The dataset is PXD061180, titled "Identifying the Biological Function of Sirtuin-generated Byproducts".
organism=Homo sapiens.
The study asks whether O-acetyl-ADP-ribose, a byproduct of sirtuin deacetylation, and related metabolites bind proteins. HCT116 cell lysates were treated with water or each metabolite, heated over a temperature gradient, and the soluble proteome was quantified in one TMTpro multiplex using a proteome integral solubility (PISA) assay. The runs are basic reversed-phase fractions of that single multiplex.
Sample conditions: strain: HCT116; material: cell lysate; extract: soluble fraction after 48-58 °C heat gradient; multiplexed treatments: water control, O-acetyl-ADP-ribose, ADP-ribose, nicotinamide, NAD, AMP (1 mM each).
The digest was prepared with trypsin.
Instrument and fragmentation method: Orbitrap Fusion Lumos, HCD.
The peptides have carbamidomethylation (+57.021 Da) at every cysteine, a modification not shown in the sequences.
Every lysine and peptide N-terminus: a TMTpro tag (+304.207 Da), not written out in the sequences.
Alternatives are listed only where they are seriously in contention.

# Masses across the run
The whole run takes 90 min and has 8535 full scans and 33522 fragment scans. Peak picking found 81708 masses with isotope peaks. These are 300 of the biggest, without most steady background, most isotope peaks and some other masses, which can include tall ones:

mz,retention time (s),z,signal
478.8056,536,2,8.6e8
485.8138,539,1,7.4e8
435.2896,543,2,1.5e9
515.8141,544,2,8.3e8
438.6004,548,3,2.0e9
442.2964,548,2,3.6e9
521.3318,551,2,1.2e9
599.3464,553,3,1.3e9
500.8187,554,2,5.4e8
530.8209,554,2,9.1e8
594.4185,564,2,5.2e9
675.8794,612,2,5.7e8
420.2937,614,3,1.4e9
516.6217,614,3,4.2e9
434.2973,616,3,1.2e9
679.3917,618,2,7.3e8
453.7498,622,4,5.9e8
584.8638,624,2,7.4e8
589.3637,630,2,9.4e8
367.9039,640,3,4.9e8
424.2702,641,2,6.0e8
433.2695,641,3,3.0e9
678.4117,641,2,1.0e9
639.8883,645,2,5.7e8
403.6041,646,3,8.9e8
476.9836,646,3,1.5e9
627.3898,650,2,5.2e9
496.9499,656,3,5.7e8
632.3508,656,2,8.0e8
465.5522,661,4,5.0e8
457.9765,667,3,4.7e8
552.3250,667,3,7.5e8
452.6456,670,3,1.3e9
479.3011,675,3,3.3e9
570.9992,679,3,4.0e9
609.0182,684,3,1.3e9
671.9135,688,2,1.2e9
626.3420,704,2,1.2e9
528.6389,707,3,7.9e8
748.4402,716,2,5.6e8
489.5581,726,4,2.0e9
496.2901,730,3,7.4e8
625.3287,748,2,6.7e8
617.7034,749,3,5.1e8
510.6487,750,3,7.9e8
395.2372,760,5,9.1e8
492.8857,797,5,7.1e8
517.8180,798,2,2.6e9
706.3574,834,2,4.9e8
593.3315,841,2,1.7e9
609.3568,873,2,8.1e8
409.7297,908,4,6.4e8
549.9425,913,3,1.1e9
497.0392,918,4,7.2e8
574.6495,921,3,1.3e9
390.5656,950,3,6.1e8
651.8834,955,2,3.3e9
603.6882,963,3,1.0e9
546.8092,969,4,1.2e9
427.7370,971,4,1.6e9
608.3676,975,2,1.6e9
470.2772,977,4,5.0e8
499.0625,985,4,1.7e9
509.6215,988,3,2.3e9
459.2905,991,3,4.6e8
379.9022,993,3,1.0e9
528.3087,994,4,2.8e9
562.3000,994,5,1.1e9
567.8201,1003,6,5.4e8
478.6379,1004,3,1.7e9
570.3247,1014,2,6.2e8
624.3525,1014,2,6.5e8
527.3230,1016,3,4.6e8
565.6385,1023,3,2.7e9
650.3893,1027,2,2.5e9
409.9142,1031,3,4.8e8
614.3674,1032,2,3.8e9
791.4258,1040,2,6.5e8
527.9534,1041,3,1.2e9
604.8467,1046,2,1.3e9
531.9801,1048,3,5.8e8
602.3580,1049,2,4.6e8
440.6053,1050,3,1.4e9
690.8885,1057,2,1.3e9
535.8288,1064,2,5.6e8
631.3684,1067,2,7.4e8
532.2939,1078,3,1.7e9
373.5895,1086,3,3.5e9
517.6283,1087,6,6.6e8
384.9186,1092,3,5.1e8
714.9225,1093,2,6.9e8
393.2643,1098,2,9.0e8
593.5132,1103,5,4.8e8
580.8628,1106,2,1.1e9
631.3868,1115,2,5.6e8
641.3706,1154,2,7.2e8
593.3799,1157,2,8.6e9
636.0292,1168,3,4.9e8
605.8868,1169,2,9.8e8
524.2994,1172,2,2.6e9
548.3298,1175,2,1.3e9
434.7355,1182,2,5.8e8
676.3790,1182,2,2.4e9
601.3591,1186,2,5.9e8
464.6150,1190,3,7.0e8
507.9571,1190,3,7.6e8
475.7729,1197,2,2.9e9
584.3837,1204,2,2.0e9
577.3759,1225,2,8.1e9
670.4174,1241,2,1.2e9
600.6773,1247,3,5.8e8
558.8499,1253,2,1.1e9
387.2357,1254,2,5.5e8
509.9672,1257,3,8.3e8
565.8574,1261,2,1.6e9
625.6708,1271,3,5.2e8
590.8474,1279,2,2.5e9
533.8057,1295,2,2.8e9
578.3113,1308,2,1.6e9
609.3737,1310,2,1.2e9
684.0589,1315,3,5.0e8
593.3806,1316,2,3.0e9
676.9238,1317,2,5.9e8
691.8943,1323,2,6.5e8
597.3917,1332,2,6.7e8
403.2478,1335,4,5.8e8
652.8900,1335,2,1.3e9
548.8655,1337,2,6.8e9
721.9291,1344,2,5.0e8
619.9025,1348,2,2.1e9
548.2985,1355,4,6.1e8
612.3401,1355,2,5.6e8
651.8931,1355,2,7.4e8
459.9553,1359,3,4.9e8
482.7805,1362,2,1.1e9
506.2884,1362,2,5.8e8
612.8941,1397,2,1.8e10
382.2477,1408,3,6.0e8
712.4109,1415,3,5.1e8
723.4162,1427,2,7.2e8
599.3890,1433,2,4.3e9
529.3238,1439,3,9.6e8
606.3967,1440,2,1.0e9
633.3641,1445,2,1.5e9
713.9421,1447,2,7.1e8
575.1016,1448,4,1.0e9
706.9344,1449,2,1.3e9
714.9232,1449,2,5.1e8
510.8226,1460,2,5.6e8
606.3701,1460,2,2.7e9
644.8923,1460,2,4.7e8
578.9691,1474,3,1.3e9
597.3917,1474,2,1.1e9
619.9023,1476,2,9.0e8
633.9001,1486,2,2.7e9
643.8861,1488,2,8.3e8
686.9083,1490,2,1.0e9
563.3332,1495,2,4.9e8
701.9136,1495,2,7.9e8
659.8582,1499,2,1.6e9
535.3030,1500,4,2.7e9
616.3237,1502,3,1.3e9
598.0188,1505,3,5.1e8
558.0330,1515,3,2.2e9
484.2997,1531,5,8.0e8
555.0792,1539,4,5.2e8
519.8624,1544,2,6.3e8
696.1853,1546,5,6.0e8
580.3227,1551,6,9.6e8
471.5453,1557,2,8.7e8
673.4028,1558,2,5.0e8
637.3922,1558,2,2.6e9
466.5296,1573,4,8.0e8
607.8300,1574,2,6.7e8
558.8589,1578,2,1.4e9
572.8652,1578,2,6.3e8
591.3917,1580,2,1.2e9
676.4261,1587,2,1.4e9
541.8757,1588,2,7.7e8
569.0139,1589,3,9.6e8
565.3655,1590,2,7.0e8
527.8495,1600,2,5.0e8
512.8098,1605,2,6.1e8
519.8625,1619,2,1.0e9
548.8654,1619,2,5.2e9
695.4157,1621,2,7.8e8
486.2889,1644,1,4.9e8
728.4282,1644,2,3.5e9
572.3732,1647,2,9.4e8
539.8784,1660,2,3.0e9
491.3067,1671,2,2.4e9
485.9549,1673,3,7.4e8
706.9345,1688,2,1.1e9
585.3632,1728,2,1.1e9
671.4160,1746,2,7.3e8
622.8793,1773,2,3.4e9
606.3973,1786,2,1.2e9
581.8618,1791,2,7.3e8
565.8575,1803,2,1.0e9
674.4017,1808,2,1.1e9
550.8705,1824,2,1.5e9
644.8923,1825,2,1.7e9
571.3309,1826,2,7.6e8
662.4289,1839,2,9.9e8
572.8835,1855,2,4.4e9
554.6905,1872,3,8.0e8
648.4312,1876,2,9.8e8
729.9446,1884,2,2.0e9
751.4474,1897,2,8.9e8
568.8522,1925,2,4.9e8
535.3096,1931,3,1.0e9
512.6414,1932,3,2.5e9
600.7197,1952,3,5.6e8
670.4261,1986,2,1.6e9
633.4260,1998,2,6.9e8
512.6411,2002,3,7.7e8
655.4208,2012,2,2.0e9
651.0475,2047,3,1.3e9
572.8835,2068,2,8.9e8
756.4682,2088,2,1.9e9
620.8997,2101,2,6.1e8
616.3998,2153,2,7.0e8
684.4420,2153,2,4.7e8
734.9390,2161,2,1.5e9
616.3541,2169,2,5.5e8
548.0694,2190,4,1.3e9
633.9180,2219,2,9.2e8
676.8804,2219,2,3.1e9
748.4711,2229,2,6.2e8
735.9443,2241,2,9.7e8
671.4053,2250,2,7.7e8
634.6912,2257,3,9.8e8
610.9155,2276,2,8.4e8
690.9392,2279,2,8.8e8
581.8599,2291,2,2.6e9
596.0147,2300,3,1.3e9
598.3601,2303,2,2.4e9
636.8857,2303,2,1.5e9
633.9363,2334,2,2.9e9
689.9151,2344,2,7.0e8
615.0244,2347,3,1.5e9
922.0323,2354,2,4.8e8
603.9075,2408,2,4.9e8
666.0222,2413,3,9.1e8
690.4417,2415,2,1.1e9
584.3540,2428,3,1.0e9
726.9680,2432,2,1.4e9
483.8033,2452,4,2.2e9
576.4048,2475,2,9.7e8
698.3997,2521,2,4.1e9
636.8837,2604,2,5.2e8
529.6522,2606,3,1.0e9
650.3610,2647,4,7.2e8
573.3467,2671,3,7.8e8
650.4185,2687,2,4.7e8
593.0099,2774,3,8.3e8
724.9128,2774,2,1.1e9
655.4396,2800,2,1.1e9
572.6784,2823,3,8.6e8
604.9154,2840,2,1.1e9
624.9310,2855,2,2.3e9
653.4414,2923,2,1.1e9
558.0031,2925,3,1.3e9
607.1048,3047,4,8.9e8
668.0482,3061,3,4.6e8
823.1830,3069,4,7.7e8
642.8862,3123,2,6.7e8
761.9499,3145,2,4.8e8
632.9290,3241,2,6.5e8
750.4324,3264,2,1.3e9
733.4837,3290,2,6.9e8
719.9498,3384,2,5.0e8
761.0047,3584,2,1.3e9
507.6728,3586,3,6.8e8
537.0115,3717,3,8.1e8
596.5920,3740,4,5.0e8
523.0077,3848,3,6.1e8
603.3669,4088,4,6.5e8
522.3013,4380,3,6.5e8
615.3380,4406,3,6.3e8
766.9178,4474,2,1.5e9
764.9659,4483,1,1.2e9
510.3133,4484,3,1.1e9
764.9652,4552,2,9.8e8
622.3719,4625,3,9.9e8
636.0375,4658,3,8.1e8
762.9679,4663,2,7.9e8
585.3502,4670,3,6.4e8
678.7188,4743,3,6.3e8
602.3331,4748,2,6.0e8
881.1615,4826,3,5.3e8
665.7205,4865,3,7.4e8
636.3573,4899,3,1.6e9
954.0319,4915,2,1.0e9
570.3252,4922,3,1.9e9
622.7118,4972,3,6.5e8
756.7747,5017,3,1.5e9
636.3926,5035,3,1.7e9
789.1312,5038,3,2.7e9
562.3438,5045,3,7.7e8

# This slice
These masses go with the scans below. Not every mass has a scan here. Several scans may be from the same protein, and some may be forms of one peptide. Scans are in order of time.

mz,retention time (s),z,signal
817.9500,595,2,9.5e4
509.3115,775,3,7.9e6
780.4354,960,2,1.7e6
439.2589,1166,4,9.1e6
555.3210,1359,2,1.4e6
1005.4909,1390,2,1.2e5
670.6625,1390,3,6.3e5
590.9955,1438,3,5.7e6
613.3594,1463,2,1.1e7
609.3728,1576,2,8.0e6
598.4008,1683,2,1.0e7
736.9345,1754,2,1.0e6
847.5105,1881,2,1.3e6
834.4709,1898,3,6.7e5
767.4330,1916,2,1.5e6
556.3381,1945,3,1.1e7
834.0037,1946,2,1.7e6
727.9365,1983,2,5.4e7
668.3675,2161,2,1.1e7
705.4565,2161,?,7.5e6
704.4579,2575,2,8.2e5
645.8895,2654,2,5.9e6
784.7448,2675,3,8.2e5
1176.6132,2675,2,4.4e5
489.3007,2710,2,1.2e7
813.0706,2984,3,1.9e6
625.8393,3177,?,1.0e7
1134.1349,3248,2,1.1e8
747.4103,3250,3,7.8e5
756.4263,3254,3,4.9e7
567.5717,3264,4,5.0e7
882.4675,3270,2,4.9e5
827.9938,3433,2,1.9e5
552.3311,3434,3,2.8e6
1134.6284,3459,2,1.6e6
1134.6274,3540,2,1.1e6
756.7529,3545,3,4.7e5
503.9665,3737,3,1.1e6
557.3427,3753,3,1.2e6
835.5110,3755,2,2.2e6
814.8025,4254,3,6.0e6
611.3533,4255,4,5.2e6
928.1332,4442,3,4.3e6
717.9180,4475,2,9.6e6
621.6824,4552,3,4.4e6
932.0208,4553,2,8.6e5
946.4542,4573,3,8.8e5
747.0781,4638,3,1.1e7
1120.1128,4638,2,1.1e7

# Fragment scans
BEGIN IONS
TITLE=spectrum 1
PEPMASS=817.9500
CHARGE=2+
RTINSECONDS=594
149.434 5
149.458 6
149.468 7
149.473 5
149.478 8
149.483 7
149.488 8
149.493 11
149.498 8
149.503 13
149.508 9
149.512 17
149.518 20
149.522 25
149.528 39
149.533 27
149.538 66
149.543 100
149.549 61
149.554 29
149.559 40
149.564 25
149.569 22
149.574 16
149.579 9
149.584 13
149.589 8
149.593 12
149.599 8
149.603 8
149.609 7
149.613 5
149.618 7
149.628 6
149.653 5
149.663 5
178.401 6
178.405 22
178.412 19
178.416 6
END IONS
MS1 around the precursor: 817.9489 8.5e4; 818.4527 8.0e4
Interpretation: ANSHGGVCPK [60%]
Assignments: none made

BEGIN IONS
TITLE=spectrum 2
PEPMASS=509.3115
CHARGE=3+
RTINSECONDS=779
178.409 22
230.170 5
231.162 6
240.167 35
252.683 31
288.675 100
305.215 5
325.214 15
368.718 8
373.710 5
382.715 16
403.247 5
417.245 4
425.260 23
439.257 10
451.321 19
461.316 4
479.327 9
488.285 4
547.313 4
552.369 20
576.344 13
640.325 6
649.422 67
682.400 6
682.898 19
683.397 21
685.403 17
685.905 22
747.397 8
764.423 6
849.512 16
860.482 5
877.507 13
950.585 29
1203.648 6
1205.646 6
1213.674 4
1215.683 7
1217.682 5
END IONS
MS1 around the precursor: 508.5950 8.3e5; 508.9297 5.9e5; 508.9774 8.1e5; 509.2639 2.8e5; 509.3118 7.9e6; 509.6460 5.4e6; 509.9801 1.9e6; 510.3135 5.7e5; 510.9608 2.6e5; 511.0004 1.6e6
Interpretation: RN[+0.9840]STIPTK [99%]
Assignments: y1 (451.321), y2 (552.369), y3 (649.422), y3^2+ (325.214), y6 (950.585), b1 (461.316), b1^2+ (231.162), b2 (576.344), b2^2+ (288.675), b4 (764.423), b4^2+ (382.715), b5 (877.507), b5^2+ (439.257), b4-17 (747.397), b4-18^2+ (373.710), b5-17 (860.482), a5 (849.512), cleaved tag (305.215)

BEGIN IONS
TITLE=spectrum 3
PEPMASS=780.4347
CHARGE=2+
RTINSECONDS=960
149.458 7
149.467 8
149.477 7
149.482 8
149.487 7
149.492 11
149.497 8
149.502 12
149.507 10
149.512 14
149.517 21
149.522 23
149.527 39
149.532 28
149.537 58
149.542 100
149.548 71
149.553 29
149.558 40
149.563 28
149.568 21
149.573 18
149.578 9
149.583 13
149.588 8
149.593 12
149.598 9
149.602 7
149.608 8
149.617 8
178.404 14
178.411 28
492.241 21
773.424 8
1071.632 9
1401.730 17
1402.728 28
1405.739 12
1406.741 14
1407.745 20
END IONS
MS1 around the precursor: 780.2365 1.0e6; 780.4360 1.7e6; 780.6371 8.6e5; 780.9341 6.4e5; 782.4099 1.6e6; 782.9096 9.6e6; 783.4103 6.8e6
Interpretation: no peptide assigned

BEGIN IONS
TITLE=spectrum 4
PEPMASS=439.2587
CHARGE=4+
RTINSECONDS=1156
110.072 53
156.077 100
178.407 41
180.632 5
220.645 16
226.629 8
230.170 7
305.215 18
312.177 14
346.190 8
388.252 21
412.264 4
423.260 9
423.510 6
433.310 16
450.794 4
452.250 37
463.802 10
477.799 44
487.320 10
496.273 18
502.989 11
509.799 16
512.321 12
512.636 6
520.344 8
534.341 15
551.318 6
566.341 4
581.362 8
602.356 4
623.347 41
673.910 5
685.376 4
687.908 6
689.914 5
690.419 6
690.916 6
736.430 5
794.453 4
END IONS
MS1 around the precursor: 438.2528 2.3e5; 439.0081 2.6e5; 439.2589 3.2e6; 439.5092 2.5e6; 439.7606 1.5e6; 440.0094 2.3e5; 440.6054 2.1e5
Interpretation: no peptide assigned

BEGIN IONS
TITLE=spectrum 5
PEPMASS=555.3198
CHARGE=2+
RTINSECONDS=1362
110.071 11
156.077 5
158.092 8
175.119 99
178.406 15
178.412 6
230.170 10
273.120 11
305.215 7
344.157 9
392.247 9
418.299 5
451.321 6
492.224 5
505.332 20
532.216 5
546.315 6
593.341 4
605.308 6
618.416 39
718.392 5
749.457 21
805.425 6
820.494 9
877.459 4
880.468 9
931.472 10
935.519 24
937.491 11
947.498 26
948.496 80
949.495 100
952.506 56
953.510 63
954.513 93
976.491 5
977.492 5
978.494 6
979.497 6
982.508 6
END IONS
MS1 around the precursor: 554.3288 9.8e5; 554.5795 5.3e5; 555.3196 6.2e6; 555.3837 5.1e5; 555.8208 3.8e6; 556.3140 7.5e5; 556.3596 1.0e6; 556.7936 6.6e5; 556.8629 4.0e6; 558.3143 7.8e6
Interpretation: SLLMADR [99%]
Assignments: y1 (175.119), y4 (492.224), y5 (605.308), y6 (718.392), b1 (392.247), b2 (505.332), b3 (618.416), b4 (749.457), b5 (820.494), b6 (935.519), y1-17 (158.092), y2-17 (273.120), y3-17 (344.157), parent-18^2+ (546.315), cleaved tag (305.215)

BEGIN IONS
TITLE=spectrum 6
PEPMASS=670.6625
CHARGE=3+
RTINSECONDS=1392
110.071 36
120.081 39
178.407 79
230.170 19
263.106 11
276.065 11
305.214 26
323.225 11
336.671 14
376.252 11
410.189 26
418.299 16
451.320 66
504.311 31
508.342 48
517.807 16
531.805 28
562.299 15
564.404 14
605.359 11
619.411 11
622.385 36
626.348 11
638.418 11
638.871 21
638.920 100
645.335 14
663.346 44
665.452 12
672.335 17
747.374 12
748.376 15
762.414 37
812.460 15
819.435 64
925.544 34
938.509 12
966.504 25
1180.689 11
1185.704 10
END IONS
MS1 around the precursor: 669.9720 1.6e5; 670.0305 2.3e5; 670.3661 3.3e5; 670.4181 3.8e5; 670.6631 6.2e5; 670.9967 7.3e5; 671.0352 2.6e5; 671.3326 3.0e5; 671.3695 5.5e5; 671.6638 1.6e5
Interpretation: PCTVGFCDM[+15.9949]NGK [99%]
Assignments: y1 (451.320), y2 (508.342), y3 (622.385), b2 (562.299), b3 (663.346), b4 (762.414), b5 (819.435), b6 (966.504), y3-17 (605.359), b3-18 (645.335), a6 (938.509), F immonium (120.081), cleaved tag (305.214)

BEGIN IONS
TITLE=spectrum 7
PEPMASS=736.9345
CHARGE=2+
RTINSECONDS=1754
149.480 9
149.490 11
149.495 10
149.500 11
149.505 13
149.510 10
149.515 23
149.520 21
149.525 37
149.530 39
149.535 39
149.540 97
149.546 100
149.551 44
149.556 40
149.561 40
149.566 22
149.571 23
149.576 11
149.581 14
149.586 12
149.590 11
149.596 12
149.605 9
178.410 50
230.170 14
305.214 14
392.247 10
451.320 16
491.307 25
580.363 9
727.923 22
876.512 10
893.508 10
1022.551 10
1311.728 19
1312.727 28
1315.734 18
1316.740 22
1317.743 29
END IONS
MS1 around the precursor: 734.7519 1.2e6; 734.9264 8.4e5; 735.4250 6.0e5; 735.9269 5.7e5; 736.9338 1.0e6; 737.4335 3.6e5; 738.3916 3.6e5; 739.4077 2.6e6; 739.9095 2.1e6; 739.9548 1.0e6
Interpretation: SIGTMVEK [90%]
Assignments: y1 (451.320), y2 (580.363), b1 (392.247), b6 (893.508), b7 (1022.551), parent-18^2+ (727.923), cleaved tag (305.214)

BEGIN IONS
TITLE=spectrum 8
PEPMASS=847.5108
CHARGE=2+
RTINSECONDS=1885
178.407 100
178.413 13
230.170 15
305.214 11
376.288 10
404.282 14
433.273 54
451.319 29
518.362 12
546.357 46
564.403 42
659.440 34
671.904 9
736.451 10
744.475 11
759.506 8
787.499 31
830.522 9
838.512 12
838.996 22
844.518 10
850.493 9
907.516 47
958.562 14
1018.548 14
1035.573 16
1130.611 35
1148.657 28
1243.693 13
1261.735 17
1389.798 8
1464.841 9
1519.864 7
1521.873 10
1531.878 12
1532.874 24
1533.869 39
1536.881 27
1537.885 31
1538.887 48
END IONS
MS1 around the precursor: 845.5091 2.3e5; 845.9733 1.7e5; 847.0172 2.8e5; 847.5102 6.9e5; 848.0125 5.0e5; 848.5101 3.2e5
Interpretation: QILQGNGDLK [99%]
Assignments: y1 (451.319), y2 (564.403), y4 (736.451), y5 (850.493), y6 (907.516), y7 (1035.573), y8 (1148.657), y9 (1261.735), b1 (433.273), b2 (546.357), b3 (659.440), b4 (787.499), b5 (844.518), b6 (958.562), b8 (1130.611), b9 (1243.693), y7-17 (1018.548), a2 (518.362), a4 (759.506), parent-17^2+ (838.996), cleaved tag (305.214)

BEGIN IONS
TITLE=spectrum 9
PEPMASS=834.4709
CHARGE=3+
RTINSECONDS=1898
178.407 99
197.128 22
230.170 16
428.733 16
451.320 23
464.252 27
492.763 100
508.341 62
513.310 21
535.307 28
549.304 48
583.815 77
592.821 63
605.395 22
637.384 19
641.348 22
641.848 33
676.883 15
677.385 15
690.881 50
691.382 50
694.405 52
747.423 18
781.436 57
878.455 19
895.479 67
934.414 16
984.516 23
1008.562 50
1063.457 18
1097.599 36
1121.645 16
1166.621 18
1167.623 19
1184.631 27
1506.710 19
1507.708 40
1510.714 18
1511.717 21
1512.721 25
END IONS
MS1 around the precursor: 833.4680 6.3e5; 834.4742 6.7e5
Interpretation: AHQGTGAGISPVILNSGEGK [99%]
Assignments: y1 (451.320), y2 (508.341), y3 (637.384), y4 (694.405), y5 (781.436), y6 (895.479), y7 (1008.562), y8 (1121.645), b2 (513.310), b6^2+ (428.733), b7^2+ (464.252), b8 (984.516), b8^2+ (492.763), b9 (1097.599), b9^2+ (549.304), b10 (1184.631), b10^2+ (592.821), b11^2+ (641.348), b12^2+ (690.881), b13^2+ (747.423), y4-17 (677.385), y6-17 (878.455), b10-18 (1166.621), b10-18^2+ (583.815), internal-PV (197.128), b11^2+ isotope (641.848), b12^2+ isotope (691.382), b10-18 isotope (1167.623)

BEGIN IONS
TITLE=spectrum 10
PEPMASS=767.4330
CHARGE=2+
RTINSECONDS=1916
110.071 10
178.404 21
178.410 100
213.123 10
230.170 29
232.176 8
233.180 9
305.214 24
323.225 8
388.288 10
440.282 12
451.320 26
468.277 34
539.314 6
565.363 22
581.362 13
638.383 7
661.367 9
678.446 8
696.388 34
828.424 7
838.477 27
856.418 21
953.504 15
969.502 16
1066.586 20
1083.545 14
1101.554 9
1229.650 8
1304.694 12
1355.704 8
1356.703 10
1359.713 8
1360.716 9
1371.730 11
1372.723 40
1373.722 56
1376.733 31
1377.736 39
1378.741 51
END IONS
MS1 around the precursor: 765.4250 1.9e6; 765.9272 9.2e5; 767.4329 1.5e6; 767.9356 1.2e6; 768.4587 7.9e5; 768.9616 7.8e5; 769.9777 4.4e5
Interpretation: YLDCINK [99%]
Assignments: y1 (451.320), y2 (565.363), y3 (678.446), y4 (838.477), y5 (953.504), y6 (1066.586), b1 (468.277), b2 (581.362), b3 (696.388), b4 (856.418), b5 (969.502), b6 (1083.545), a1 (440.282), a4 (828.424), cleaved tag (305.214)

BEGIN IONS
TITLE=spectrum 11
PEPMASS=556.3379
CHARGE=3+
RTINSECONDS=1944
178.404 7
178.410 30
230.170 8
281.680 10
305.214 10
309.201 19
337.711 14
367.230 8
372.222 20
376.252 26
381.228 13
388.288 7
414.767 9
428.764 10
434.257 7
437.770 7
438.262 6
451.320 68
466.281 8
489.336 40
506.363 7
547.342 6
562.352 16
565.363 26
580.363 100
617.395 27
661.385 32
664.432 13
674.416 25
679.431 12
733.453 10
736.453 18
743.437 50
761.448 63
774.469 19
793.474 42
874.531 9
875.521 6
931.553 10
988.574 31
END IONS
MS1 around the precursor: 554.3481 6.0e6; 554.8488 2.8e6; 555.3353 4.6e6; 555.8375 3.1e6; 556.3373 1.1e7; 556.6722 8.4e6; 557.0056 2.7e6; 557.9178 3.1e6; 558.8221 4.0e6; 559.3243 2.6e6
Interpretation: ALQGSLGGVEK [99%]
Assignments: y1 (451.320), y2 (580.363), y3 (679.431), y4 (736.453), y5 (793.474), b1 (376.252), b2 (489.336), b3 (617.395), b4 (674.416), b5 (761.448), b6 (874.531), b7 (931.553), b8 (988.574), y2-18 (562.352), y2-18^2+ (281.680), b5-18 (743.437), a5 (733.453), cleaved tag (305.214)

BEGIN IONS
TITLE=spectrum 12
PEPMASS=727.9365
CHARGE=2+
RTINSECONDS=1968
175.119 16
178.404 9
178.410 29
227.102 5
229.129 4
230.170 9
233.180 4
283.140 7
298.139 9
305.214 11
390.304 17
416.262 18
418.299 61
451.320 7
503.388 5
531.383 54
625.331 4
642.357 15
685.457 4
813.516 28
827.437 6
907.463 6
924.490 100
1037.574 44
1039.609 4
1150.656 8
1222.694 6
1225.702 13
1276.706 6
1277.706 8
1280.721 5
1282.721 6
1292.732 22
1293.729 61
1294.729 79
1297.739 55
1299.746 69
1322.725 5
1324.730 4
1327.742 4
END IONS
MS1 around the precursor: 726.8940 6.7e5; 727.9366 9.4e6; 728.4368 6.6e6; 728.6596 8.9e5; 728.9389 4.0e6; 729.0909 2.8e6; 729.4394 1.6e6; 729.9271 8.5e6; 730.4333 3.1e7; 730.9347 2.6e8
Interpretation: LLPGQPEAVAR [99%]
Assignments: y1 (175.119), y4 (416.262), y6 (642.357), y8 (827.437), y9 (924.490), y10 (1037.574), b1 (418.299), b2 (531.383), b4 (685.457), b5 (813.516), b7 (1039.609), y2-17 (229.129), y6-17 (625.331), y9-17 (907.463), a1 (390.304), a2 (503.388), internal-PE (227.102), internal-PGQ (283.140), internal-PEA (298.139), cleaved tag (305.214)

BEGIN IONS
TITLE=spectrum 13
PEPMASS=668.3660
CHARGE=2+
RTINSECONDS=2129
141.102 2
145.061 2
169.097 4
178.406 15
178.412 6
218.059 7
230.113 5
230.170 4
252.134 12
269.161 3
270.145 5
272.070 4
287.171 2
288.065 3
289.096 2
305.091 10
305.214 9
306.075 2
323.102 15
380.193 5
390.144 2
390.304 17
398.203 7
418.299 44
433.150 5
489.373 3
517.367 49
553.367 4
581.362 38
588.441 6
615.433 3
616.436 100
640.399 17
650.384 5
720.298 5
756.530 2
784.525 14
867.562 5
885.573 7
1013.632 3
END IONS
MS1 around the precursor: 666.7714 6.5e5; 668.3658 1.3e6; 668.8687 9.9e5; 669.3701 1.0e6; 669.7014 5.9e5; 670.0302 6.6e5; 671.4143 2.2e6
Interpretation: LVVPATQCGS [99%]
Assignments: y3 (323.102), y7 (720.298), b1 (418.299), b2 (517.367), b3 (616.436), b5 (784.525), b6 (885.573), b7 (1013.632), y2-18 (145.061), y3-18 (305.091), y4-18 (433.150), b6-18 (867.562), a1 (390.304), a2 (489.373), a3 (588.441), a5 (756.530), internal-PA-28 (141.102), internal-PA (169.097), internal-CG (218.059), internal-TQ (230.113), internal-PAT-18 (252.134), internal-PAT (270.145), internal-QC (289.096), internal-TQC (390.144), internal-PATQ (398.203), cleaved tag (305.214)

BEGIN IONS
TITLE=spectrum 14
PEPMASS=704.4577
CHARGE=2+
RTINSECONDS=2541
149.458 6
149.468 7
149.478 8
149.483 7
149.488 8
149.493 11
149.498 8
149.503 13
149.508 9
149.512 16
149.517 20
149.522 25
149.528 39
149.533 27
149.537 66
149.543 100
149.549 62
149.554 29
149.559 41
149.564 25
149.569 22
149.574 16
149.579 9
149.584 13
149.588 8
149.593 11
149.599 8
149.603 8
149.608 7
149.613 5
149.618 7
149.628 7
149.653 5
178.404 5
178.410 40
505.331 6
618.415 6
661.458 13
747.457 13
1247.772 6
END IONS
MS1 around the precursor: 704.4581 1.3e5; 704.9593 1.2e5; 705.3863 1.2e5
Interpretation: TVIEPLK [85%]
Assignments: y3 (661.458), b2 (505.331), b3 (618.415), b4 (747.457)

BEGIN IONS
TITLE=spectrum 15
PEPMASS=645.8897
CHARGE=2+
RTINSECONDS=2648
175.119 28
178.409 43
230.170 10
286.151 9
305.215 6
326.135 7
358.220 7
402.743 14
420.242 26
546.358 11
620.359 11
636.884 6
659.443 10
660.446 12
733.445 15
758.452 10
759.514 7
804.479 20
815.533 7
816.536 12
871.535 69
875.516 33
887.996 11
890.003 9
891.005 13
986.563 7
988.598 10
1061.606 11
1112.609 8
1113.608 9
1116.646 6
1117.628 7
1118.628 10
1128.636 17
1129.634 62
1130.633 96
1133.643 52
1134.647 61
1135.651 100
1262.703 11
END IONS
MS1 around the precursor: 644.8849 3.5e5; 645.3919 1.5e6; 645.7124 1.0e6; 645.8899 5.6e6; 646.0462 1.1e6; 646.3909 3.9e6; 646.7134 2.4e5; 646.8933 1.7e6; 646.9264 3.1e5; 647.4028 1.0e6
Interpretation: DISLAALQR [99%]
Assignments: y1 (175.119), y7 (758.452), y8 (871.535), b1 (420.242), b3 (620.359), b4 (733.445), b5 (804.479), b6 (875.516), b7 (988.598), y2-17 (286.151), parent-18^2+ (636.884), cleaved tag (305.215)

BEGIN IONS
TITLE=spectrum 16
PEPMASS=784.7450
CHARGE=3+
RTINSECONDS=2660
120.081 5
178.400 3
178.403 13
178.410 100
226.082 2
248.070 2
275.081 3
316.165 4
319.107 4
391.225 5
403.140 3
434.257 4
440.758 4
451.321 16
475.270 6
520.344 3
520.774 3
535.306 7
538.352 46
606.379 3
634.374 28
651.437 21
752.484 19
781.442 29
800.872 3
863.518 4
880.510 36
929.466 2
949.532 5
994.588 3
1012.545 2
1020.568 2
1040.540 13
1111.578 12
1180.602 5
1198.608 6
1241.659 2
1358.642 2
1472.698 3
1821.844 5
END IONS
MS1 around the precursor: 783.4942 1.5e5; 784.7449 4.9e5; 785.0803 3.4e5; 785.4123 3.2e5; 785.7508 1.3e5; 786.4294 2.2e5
Interpretation: ETVFVCASCNQTLSK [99%]
Assignments: y1 (451.321), y2 (538.352), y3 (651.437), y4 (752.484), y6 (994.588), y8 (1241.659), b1 (434.257), b2 (535.306), b3 (634.374), b4 (781.442), b5 (880.510), b6 (1040.540), b7 (1111.578), b8 (1198.608), b9 (1358.642), y2-18 (520.344), y5-17 (863.518), b8-18 (1180.602), a3 (606.379), a6 (1012.545), internal-SC (248.070), internal-CN (275.081), internal-CAS (319.107), internal-CNQ (403.140), F immonium (120.081)

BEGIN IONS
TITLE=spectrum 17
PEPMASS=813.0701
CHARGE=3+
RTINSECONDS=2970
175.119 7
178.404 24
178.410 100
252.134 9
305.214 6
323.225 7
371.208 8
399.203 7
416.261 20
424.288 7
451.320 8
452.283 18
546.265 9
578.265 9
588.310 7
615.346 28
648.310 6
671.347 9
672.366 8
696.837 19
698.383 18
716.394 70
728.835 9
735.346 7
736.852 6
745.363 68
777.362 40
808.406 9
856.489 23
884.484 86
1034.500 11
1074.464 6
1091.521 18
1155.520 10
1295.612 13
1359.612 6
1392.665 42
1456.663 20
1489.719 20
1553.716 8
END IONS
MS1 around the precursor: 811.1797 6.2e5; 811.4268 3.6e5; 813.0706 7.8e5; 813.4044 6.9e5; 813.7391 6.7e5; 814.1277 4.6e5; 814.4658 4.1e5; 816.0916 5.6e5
Interpretation: FYTPAPPGFGPEHM[+15.9949]GDLQR [99%]
Assignments: y1 (175.119), y3 (416.261), y5 (588.310), y6 (735.346), y10 (1155.520), y10^2+ (578.265), y12 (1359.612), y13 (1456.663), y13^2+ (728.835), y14 (1553.716), y14^2+ (777.362), b1 (452.283), b2 (615.346), b3 (716.394), b5 (884.484), y6-64 (671.347), y7-64 (808.406), y9-64 (1034.500), y10-64 (1091.521), y10-64^2+ (546.265), y12-64 (1295.612), y13-64 (1392.665), y13-64^2+ (696.837), y14-64 (1489.719), y14-64^2+ (745.363), b3-18 (698.383), a1 (424.288), a5 (856.489), internal-PPG (252.134), internal-PPGF (399.203), cleaved tag (305.214)

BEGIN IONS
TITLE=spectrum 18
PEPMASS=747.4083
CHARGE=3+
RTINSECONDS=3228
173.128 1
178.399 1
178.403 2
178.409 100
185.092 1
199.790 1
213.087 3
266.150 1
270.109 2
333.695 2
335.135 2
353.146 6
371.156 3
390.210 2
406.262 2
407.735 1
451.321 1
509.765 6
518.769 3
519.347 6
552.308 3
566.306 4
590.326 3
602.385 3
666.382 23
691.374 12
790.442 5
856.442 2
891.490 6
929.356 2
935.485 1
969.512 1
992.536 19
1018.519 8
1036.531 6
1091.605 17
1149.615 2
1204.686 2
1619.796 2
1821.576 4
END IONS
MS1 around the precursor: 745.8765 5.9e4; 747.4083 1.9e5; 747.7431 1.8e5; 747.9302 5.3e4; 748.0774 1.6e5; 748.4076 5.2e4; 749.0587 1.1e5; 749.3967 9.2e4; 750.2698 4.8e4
Interpretation: TIM[+15.9949]PDGTIVTTVTTVQSR [99%]
Assignments: y3 (390.210), y5 (590.326), y6 (691.374), y7 (790.442), y8 (891.490), y9 (992.536), y10 (1091.605), y11 (1204.686), b1 (406.262), b2 (519.347), b3 (666.382), b6 (935.485), b7 (1036.531), b8 (1149.615), b3-64 (602.385), b7-18 (1018.519), internal-PD-28 (185.092), internal-PD (213.087), internal-PDG (270.109), internal-PDGT (371.156)

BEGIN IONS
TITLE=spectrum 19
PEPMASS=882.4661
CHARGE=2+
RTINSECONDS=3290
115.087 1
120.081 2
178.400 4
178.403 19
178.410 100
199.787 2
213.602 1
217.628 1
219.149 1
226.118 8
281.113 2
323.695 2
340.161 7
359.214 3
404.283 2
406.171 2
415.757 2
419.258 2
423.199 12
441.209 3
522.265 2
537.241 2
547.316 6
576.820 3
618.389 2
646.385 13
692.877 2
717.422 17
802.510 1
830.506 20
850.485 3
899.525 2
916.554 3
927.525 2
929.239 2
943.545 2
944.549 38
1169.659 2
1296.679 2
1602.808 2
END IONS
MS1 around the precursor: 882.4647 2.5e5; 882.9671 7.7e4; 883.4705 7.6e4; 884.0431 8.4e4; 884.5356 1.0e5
Interpretation: NQVALNPQNTVFD [99%]
Assignments: y2 (281.113), b1 (419.258), b2 (547.316), b3 (646.385), b4 (717.422), b5 (830.506), b6 (944.549), b8 (1169.659), b6-17 (927.525), a3 (618.389), a5 (802.510), a6 (916.554), internal-NPQ (340.161), internal-PQNT (441.209), F immonium (120.081)

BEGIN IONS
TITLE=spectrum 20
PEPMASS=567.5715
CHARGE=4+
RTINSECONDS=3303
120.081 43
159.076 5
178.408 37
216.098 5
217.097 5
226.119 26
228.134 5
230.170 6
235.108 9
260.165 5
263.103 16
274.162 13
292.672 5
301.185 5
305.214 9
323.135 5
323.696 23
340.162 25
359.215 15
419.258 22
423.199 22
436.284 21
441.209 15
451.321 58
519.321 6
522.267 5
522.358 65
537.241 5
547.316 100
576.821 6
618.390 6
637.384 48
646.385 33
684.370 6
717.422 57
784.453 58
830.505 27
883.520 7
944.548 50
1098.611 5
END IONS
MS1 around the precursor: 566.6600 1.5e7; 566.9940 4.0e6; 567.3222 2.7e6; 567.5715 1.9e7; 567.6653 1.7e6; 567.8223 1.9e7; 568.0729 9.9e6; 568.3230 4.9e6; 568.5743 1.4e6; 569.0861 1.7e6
Against scan 19, the neutral mass is about 503.34 Da heavier. Shared peaks include scan 19's b1, b2, b3, b4, b5 and b6. Shifted by that mass: that scan's y2 to 784.453 (y4 here).
Interpretation: NQVALNPQNTVFDAK [99%]
Assignments: y1 (451.321), y2 (522.358), y3 (637.384), y4 (784.453), y5 (883.520), y7 (1098.611), b1 (419.258), b2 (547.316), b3 (646.385), b4 (717.422), b5 (830.505), b6 (944.548), a2 (519.321), a3 (618.390), internal-NT (216.098), internal-PQ (226.119), internal-QV (228.134), internal-FD-28 (235.108), internal-FD (263.103), internal-NPQ (340.162), internal-PQNT (441.209), F immonium (120.081), cleaved tag (305.214)

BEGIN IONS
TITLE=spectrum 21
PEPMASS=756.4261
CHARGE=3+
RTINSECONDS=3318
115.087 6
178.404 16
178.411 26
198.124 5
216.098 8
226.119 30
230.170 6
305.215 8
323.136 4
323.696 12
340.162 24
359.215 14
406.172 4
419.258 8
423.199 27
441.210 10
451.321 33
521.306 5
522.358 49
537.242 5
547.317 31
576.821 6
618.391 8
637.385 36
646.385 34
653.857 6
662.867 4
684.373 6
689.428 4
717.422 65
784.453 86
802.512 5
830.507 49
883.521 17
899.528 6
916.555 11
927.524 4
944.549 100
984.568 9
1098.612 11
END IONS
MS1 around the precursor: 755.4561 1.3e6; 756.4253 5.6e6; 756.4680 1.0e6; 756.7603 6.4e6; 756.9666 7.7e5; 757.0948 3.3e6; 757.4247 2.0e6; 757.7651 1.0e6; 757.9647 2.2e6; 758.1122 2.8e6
The same neutral mass as scan 20, at another charge and at about the same time. The peaks in common include that scan's b5, b6, y1, y2, y3, y4, y5 and y7.
Interpretation: NQVALNPQNTVFDAK [99%]
Assignments: y1 (451.321), y2 (522.358), y3 (637.385), y4 (784.453), y5 (883.521), y6 (984.568), y7 (1098.612), b1 (419.258), b2 (547.317), b3 (646.385), b4 (717.422), b5 (830.507), b6 (944.549), y9-17^2+ (653.857), b6-17 (927.524), a3 (618.391), a4 (689.428), a5 (802.512), a6 (916.555), internal-PQ-28 (198.124), internal-NT (216.098), internal-PQ (226.119), internal-NPQ (340.162), internal-PQNT (441.210), cleaved tag (305.215)

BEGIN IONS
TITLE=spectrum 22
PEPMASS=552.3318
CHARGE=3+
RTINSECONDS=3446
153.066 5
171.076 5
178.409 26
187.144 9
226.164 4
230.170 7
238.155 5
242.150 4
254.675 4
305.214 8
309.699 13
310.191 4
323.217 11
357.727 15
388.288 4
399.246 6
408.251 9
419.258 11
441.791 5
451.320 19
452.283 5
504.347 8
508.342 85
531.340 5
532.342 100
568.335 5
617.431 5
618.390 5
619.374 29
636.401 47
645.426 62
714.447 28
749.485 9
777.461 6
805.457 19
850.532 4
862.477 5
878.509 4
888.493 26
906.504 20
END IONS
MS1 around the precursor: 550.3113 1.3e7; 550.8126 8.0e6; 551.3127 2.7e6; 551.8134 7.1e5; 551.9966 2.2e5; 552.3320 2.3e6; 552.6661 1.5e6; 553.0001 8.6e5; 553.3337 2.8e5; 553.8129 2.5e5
Interpretation: GGLLCTLQGK [99%]
Assignments: y1 (451.320), y1^2+ (226.164), y2 (508.342), y2^2+ (254.675), y3 (636.401), y4 (749.485), y5 (850.532), b2 (419.258), b3 (532.342), b4 (645.426), b5 (805.457), b6 (906.504), y3-18 (618.390), y3-17 (619.374), y3-17^2+ (310.191), b6-18 (888.493), a3 (504.347), a4 (617.431), a5 (777.461), a6 (878.509), internal-LQ (242.150), cleaved tag (305.214)

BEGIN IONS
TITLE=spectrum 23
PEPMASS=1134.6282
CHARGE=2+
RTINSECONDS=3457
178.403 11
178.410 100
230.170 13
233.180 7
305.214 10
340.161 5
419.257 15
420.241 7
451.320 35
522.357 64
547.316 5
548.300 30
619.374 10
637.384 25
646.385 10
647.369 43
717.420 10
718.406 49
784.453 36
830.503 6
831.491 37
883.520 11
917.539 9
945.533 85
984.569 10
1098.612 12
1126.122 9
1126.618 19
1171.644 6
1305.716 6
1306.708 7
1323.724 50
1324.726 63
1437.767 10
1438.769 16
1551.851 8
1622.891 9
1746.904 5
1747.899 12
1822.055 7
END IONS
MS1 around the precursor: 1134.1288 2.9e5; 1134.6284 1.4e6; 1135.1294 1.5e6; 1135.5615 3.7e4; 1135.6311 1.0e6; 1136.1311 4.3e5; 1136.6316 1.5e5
Relative to scan 20, this peptide measures about 0.98 Da heavier. Recurring here: scan 20's b1, y1, y2, y3, y4, y5 and y7. Shifted by that mass: that scan's b2 to 548.300, b3 to 647.369, b4 to 718.406, b5 to 831.491, b6 to 945.533.
Interpretation: NQ[+0.9840]VALNPQNTVFDAK [75%]; else N[+0.9840]QVALNPQNTVFDAK [25%]
The site of the modification is ambiguous.
Assignments for the leading candidate: y1 (451.320), y2 (522.357), y3 (637.384), y4 (784.453), y5 (883.520), y6 (984.569), y7 (1098.612), y9 (1323.724), y10 (1437.767), b1 (419.257), b2 (548.300), b3 (647.369), b4 (718.406), b5 (831.491), b6 (945.533), b13 (1746.904), y9-18 (1305.716), y9-17 (1306.708), a3 (619.374), a6 (917.539), parent-17^2+ (1126.122), internal-NPQ (340.161), cleaved tag (305.214), parent-17^2+ isotope (1126.618), y9 isotope (1324.726), y10 isotope (1438.769)

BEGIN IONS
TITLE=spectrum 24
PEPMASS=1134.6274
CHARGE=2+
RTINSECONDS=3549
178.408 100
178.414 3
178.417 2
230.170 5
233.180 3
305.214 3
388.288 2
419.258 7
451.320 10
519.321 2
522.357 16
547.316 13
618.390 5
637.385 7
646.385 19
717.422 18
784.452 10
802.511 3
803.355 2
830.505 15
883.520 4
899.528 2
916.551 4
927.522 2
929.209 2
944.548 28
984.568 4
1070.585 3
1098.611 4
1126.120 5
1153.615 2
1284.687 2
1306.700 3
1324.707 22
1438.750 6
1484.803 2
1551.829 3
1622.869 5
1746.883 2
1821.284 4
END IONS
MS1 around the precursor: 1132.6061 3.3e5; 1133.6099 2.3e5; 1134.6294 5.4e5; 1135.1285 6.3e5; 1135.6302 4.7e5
Compared with scan 20, this peptide measures about 0.98 Da heavier. Recurring here: scan 20's b5, b6, y1, y2, y3, y4, y5 and y7.
Interpretation: NQVALNPQ[+0.9840]NTVFDAK [95%]
Assignments: y1 (451.320), y2 (522.357), y3 (637.385), y4 (784.452), y5 (883.520), y6 (984.568), y7 (1098.611), y9 (1324.707), y10 (1438.750), y11 (1551.829), y12 (1622.869), b1 (419.258), b2 (547.316), b3 (646.385), b4 (717.422), b5 (830.505), b6 (944.548), b9 (1284.687), b11 (1484.803), b13 (1746.883), y9-18 (1306.700), b6-17 (927.522), b8-17 (1153.615), a2 (519.321), a3 (618.390), a5 (802.511), a6 (916.551), parent-17^2+ (1126.120), cleaved tag (305.214)

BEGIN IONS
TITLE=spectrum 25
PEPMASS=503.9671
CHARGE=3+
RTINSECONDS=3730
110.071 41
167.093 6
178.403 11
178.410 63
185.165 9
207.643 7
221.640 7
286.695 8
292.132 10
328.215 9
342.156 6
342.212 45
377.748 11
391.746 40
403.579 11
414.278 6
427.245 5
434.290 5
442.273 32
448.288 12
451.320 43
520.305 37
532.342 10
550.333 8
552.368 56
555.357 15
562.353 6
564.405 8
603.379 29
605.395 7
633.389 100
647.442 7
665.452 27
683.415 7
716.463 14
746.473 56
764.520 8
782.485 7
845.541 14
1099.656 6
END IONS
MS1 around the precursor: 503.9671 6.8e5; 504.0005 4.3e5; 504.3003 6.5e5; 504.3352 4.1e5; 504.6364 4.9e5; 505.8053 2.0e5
Interpretation: HLQVIFGHLAA [98%]
Assignments: b1 (442.273), b1^2+ (221.640), b2 (555.357), b3 (683.415), b3^2+ (342.212), b4 (782.485), b4^2+ (391.746), b5^2+ (448.288), b7 (1099.656), b7^2+ (550.333), a1 (414.278), internal-FGH (342.156), H immonium (110.071)

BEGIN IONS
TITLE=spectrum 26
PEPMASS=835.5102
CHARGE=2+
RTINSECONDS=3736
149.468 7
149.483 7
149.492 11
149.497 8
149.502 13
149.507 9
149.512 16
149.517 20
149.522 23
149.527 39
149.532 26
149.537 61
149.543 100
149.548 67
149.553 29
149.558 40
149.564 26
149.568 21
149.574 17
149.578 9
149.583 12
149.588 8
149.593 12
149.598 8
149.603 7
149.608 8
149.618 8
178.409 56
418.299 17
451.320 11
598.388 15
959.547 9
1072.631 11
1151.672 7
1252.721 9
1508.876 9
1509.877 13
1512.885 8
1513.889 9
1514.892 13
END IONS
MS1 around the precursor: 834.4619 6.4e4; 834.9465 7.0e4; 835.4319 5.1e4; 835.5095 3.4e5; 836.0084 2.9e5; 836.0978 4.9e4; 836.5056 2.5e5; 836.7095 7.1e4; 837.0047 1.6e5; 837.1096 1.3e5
Interpretation: LTGPTNAIFK [85%]
Assignments: y1 (451.320), y2 (598.388), y8 (1151.672), y9 (1252.721), b1 (418.299), b7 (959.547), b8 (1072.631)

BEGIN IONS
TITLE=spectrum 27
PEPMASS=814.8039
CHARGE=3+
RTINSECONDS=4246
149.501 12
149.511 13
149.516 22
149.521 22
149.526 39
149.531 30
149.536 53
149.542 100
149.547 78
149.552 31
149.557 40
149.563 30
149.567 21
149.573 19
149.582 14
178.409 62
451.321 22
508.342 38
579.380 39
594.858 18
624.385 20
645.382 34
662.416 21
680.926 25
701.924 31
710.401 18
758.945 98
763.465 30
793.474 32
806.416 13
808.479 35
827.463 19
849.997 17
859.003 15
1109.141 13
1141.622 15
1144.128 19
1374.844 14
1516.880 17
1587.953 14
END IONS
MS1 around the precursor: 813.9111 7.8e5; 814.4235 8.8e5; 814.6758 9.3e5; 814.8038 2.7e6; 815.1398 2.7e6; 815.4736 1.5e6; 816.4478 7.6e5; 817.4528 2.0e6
Interpretation: FRPLQLETINVTM[+15.9949]AGK [99%]
Assignments: y1 (451.321), y2 (508.342), y3 (579.380), y5 (827.463), b7^2+ (594.858), b8^2+ (645.382), b9^2+ (701.924), b10 (1516.880), b10^2+ (758.945), b11^2+ (808.479), b12^2+ (859.003), y4-64 (662.416), y5-64 (763.465), b12-18^2+ (849.997), parent-64^3+ (793.474)

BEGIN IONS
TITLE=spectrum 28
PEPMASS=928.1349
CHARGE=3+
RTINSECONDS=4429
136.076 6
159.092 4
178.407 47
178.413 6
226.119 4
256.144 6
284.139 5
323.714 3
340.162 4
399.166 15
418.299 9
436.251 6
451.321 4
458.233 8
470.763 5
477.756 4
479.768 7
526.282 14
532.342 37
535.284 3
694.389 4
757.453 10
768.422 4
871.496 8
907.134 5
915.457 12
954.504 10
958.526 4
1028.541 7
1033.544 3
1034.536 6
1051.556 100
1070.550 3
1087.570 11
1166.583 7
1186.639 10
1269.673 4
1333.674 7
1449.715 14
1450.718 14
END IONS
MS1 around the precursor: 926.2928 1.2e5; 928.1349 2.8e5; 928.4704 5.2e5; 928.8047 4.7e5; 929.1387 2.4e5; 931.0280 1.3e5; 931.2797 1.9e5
Interpretation: LNPQNSEVM[+15.9949]PWDPPYYSGVIR [99%]
Assignments: y6 (694.389), y8 (954.504), y8^2+ (477.756), y9 (1051.556), y9^2+ (526.282), y10 (1166.583), y12 (1449.715), b1 (418.299), b2 (532.342), b4 (757.453), b5 (871.496), b6 (958.526), b7 (1087.570), b8 (1186.639), b9 (1333.674), y9-18 (1033.544), y9-17 (1034.536), b7-17 (1070.550), b9-64 (1269.673), internal-PQ (226.119), internal-PW-28 (256.144), internal-PW (284.139), internal-NPQ (340.162), internal-PWD (399.166), Y immonium (136.076), W immonium (159.092), y12 isotope (1450.718)

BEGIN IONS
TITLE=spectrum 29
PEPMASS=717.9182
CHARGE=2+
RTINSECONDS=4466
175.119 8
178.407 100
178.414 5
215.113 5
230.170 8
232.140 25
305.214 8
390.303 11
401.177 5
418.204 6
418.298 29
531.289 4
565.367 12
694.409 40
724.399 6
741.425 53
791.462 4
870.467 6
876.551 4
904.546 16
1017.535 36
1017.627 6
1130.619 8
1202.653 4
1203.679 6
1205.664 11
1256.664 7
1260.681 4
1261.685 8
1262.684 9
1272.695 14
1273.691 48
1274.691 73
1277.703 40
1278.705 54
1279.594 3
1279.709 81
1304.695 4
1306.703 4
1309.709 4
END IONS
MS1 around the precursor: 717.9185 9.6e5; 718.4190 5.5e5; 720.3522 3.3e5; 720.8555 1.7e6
Interpretation: IFEPILGEGR [99%]
Assignments: y1 (175.119), y2 (232.140), y4 (418.204), y5 (531.289), y7 (741.425), y8 (870.467), y9 (1017.535), b1 (418.298), b2 (565.367), b3 (694.409), b4 (791.462), b5 (904.546), b6 (1017.627), y2-17 (215.113), y4-17 (401.177), y7-17 (724.399), a1 (390.303), a5 (876.551), cleaved tag (305.214)

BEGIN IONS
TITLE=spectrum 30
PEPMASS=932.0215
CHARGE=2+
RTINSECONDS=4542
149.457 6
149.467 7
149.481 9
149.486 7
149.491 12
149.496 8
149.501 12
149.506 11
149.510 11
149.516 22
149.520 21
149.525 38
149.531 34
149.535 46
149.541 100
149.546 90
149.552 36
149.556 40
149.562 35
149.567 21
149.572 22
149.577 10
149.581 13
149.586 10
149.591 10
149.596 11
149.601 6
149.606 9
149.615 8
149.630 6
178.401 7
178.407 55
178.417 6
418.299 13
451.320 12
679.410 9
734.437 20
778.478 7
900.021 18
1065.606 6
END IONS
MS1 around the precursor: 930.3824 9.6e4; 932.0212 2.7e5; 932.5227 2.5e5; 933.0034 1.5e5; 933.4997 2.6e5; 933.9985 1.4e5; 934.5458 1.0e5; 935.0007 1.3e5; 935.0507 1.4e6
Interpretation: IFNVM[+15.9949]GFPADK [90%]
Assignments: y1 (451.320), y4 (734.437), b1 (418.299), b3 (679.410), b4 (778.478), b7-64 (1065.606), parent-64^2+ (900.021)

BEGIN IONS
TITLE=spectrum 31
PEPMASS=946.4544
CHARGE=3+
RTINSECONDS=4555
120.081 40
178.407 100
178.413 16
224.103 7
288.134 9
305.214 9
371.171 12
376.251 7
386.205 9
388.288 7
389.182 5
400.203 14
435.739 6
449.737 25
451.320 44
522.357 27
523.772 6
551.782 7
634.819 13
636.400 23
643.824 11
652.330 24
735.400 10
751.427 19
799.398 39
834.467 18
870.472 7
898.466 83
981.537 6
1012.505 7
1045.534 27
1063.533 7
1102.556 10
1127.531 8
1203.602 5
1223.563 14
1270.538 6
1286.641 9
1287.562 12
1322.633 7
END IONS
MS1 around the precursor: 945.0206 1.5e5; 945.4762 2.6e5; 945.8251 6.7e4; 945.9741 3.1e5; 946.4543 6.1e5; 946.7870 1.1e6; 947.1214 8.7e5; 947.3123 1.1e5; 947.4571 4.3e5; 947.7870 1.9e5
Interpretation: AM[+15.9949]EFVFGTTFVCDNM[+15.9949]DNAK [99%]
Assignments: y1 (451.320), y2 (522.357), y3 (636.400), y4 (751.427), y5^2+ (449.737), y6 (1012.505), y7 (1127.531), y8 (1287.562), b1 (376.251), b3 (652.330), b4 (799.398), b5 (898.466), b6 (1045.534), b7 (1102.556), b8 (1203.602), y5-64 (834.467), y7-64 (1063.533), y8-64 (1223.563), y8-17 (1270.538), y9-64 (1322.633), b4-64 (735.400), b6-64 (981.537), b9-18 (1286.641), a5 (870.472), F immonium (120.081), cleaved tag (305.214)

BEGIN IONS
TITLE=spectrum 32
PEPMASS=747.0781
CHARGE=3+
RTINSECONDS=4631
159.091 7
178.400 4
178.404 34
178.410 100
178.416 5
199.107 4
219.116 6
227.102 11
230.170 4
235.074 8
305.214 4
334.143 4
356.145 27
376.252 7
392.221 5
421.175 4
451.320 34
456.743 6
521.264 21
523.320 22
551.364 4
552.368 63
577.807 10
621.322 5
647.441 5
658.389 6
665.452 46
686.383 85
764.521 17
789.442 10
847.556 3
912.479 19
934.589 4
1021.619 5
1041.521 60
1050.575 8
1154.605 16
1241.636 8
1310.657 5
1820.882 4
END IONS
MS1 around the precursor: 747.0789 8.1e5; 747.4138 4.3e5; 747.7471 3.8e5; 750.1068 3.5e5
Interpretation: AFYPEEISSM[+15.9949]VLTK [99%]
Assignments: y1 (451.320), y2 (552.368), y3 (665.452), y4 (764.521), b1 (376.252), b2 (523.320), b3 (686.383), b5 (912.479), b6 (1041.521), b7 (1154.605), b8 (1241.636), y3-18 (647.441), y5-64 (847.556), y6-64 (934.589), y7-64 (1021.619), b9-18 (1310.657), a3 (658.389), internal-PE-28 (199.107), internal-PE (227.102), internal-SM[+15.9949] (235.074), internal-SM[+15.9949]V (334.143), internal-PEE (356.145), internal-SSM[+15.9949]V (421.175), cleaved tag (305.214)

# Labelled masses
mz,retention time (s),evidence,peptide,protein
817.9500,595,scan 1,ANSHGGVCPK (uncertain),"ADAM17, if the peptide is right"
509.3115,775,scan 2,RN[+0.9840]STIPTK,HSPA1A (or a close relative)
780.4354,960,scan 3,unknown,-
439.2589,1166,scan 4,unknown,-
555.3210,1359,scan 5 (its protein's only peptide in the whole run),SLLMADR,OSTM1 (rests on one peptide)
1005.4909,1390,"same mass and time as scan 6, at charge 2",PCTVGFCDM[+15.9949]NGK,ADAM17
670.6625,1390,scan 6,PCTVGFCDM[+15.9949]NGK,ADAM17
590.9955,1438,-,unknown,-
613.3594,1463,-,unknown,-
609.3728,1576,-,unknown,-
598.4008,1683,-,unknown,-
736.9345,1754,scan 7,SIGTMVEK,MIPEP
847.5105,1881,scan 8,QILQGNGDLK,USP9X (or a close relative)
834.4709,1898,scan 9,AHQGTGAGISPVILNSGEGK,DCP1B
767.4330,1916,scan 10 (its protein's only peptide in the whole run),YLDCINK,GAS6 (rests on one peptide)
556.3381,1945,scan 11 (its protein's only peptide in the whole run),ALQGSLGGVEK,RNF40 (rests on one peptide)
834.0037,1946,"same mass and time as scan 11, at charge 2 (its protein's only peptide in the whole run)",ALQGSLGGVEK,RNF40 (rests on one peptide)
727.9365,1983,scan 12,LLPGQPEAVAR,GSS
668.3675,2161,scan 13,LVVPATQCGS,PCBP1
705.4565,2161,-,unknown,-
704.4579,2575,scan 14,TVIEPLK,POLD1 (or a close relative)
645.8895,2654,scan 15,DISLAALQR,DCP1B
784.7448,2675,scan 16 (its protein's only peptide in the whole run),ETVFVCASCNQTLSK,ZFYVE27 (rests on one peptide)
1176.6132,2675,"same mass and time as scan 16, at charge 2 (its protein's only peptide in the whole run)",ETVFVCASCNQTLSK,ZFYVE27 (rests on one peptide)
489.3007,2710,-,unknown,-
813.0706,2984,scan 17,FYTPAPPGFGPEHM[+15.9949]GDLQR,POLD1
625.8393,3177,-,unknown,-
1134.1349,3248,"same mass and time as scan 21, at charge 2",NQVALNPQNTVFDAK,HSPA1A
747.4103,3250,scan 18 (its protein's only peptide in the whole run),TIM[+15.9949]PDGTIVTTVTTVQSR,C2CD2L (rests on one peptide)
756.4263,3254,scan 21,NQVALNPQNTVFDAK,HSPA1A
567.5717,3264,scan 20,NQVALNPQNTVFDAK,HSPA1A
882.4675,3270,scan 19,NQVALNPQNTVFD,HSPA1A
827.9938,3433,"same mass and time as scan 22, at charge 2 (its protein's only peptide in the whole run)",GGLLCTLQGK,GPAA1 (rests on one peptide)
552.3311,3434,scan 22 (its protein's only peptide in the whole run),GGLLCTLQGK,GPAA1 (rests on one peptide)
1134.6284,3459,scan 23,NQ[+0.9840]VALNPQNTVFDAK (site uncertain),HSPA1A
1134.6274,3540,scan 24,NQVALNPQ[+0.9840]NTVFDAK,HSPA1A
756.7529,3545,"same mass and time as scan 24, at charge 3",NQVALNPQ[+0.9840]NTVFDAK,HSPA1A
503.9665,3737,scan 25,HLQVIFGHLAA,USP9X (or a close relative)
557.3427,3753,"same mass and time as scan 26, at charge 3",LTGPTNAIFK,PCBP1
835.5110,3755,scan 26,LTGPTNAIFK,PCBP1
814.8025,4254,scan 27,FRPLQLETINVTM[+15.9949]AGK,RECQL
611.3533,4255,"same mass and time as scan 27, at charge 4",FRPLQLETINVTM[+15.9949]AGK,RECQL
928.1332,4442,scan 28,LNPQNSEVM[+15.9949]PWDPPYYSGVIR,MIPEP
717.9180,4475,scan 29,IFEPILGEGR,POLD1
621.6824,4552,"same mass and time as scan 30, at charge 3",IFNVM[+15.9949]GFPADK,CDK8
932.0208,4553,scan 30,IFNVM[+15.9949]GFPADK,CDK8
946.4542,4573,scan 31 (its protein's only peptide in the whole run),AM[+15.9949]EFVFGTTFVCDNM[+15.9949]DNAK,SMC2 (rests on one peptide)
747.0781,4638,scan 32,AFYPEEISSM[+15.9949]VLTK,HSPA1A (or a close relative)
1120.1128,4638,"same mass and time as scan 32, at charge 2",AFYPEEISSM[+15.9949]VLTK,HSPA1A (or a close relative)

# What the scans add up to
- Scans 2, 19, 20, 21, 23, 24 and 32: 4 peptides of Heat shock 70 kDa protein 1A (HSPA1A, P0DMV8). These scans cover residues 57-71, 113-126 and 416-423 of its 641 residues. 2 of the peptides could also come from a close relative.
- Scans 7 and 28: 2 peptides of Mitochondrial intermediate peptidase (MIPEP, Q99797). These scans cover residues 144-151 and 346-366 of its 713 residues.
- Scans 8 and 25: 2 peptides of Ubiquitin carboxyl-terminal hydrolase 9X (USP9X, Q93008). These scans cover residues 1646-1656 and 2403-2412 of its 2554 residues. Each could also come from a close relative.
- Scans 9 and 15: 2 peptides of mRNA-decapping enzyme 1B (DCP1B, Q8IZD4). These scans cover residues 15-23 and 138-157 of its 617 residues.
- Scans 13 and 26: 2 peptides of Poly(rC)-binding protein 1 (PCBP1, Q15365). These scans cover residues 61-70 and 102-111 of its 356 residues.
- Scans 14, 17 and 29: 3 peptides of DNA polymerase delta catalytic subunit (POLD1, P28340). These scans cover residues 148-166, 585-591 and 969-978 of its 1107 residues. 1 of the peptides could also come from a close relative.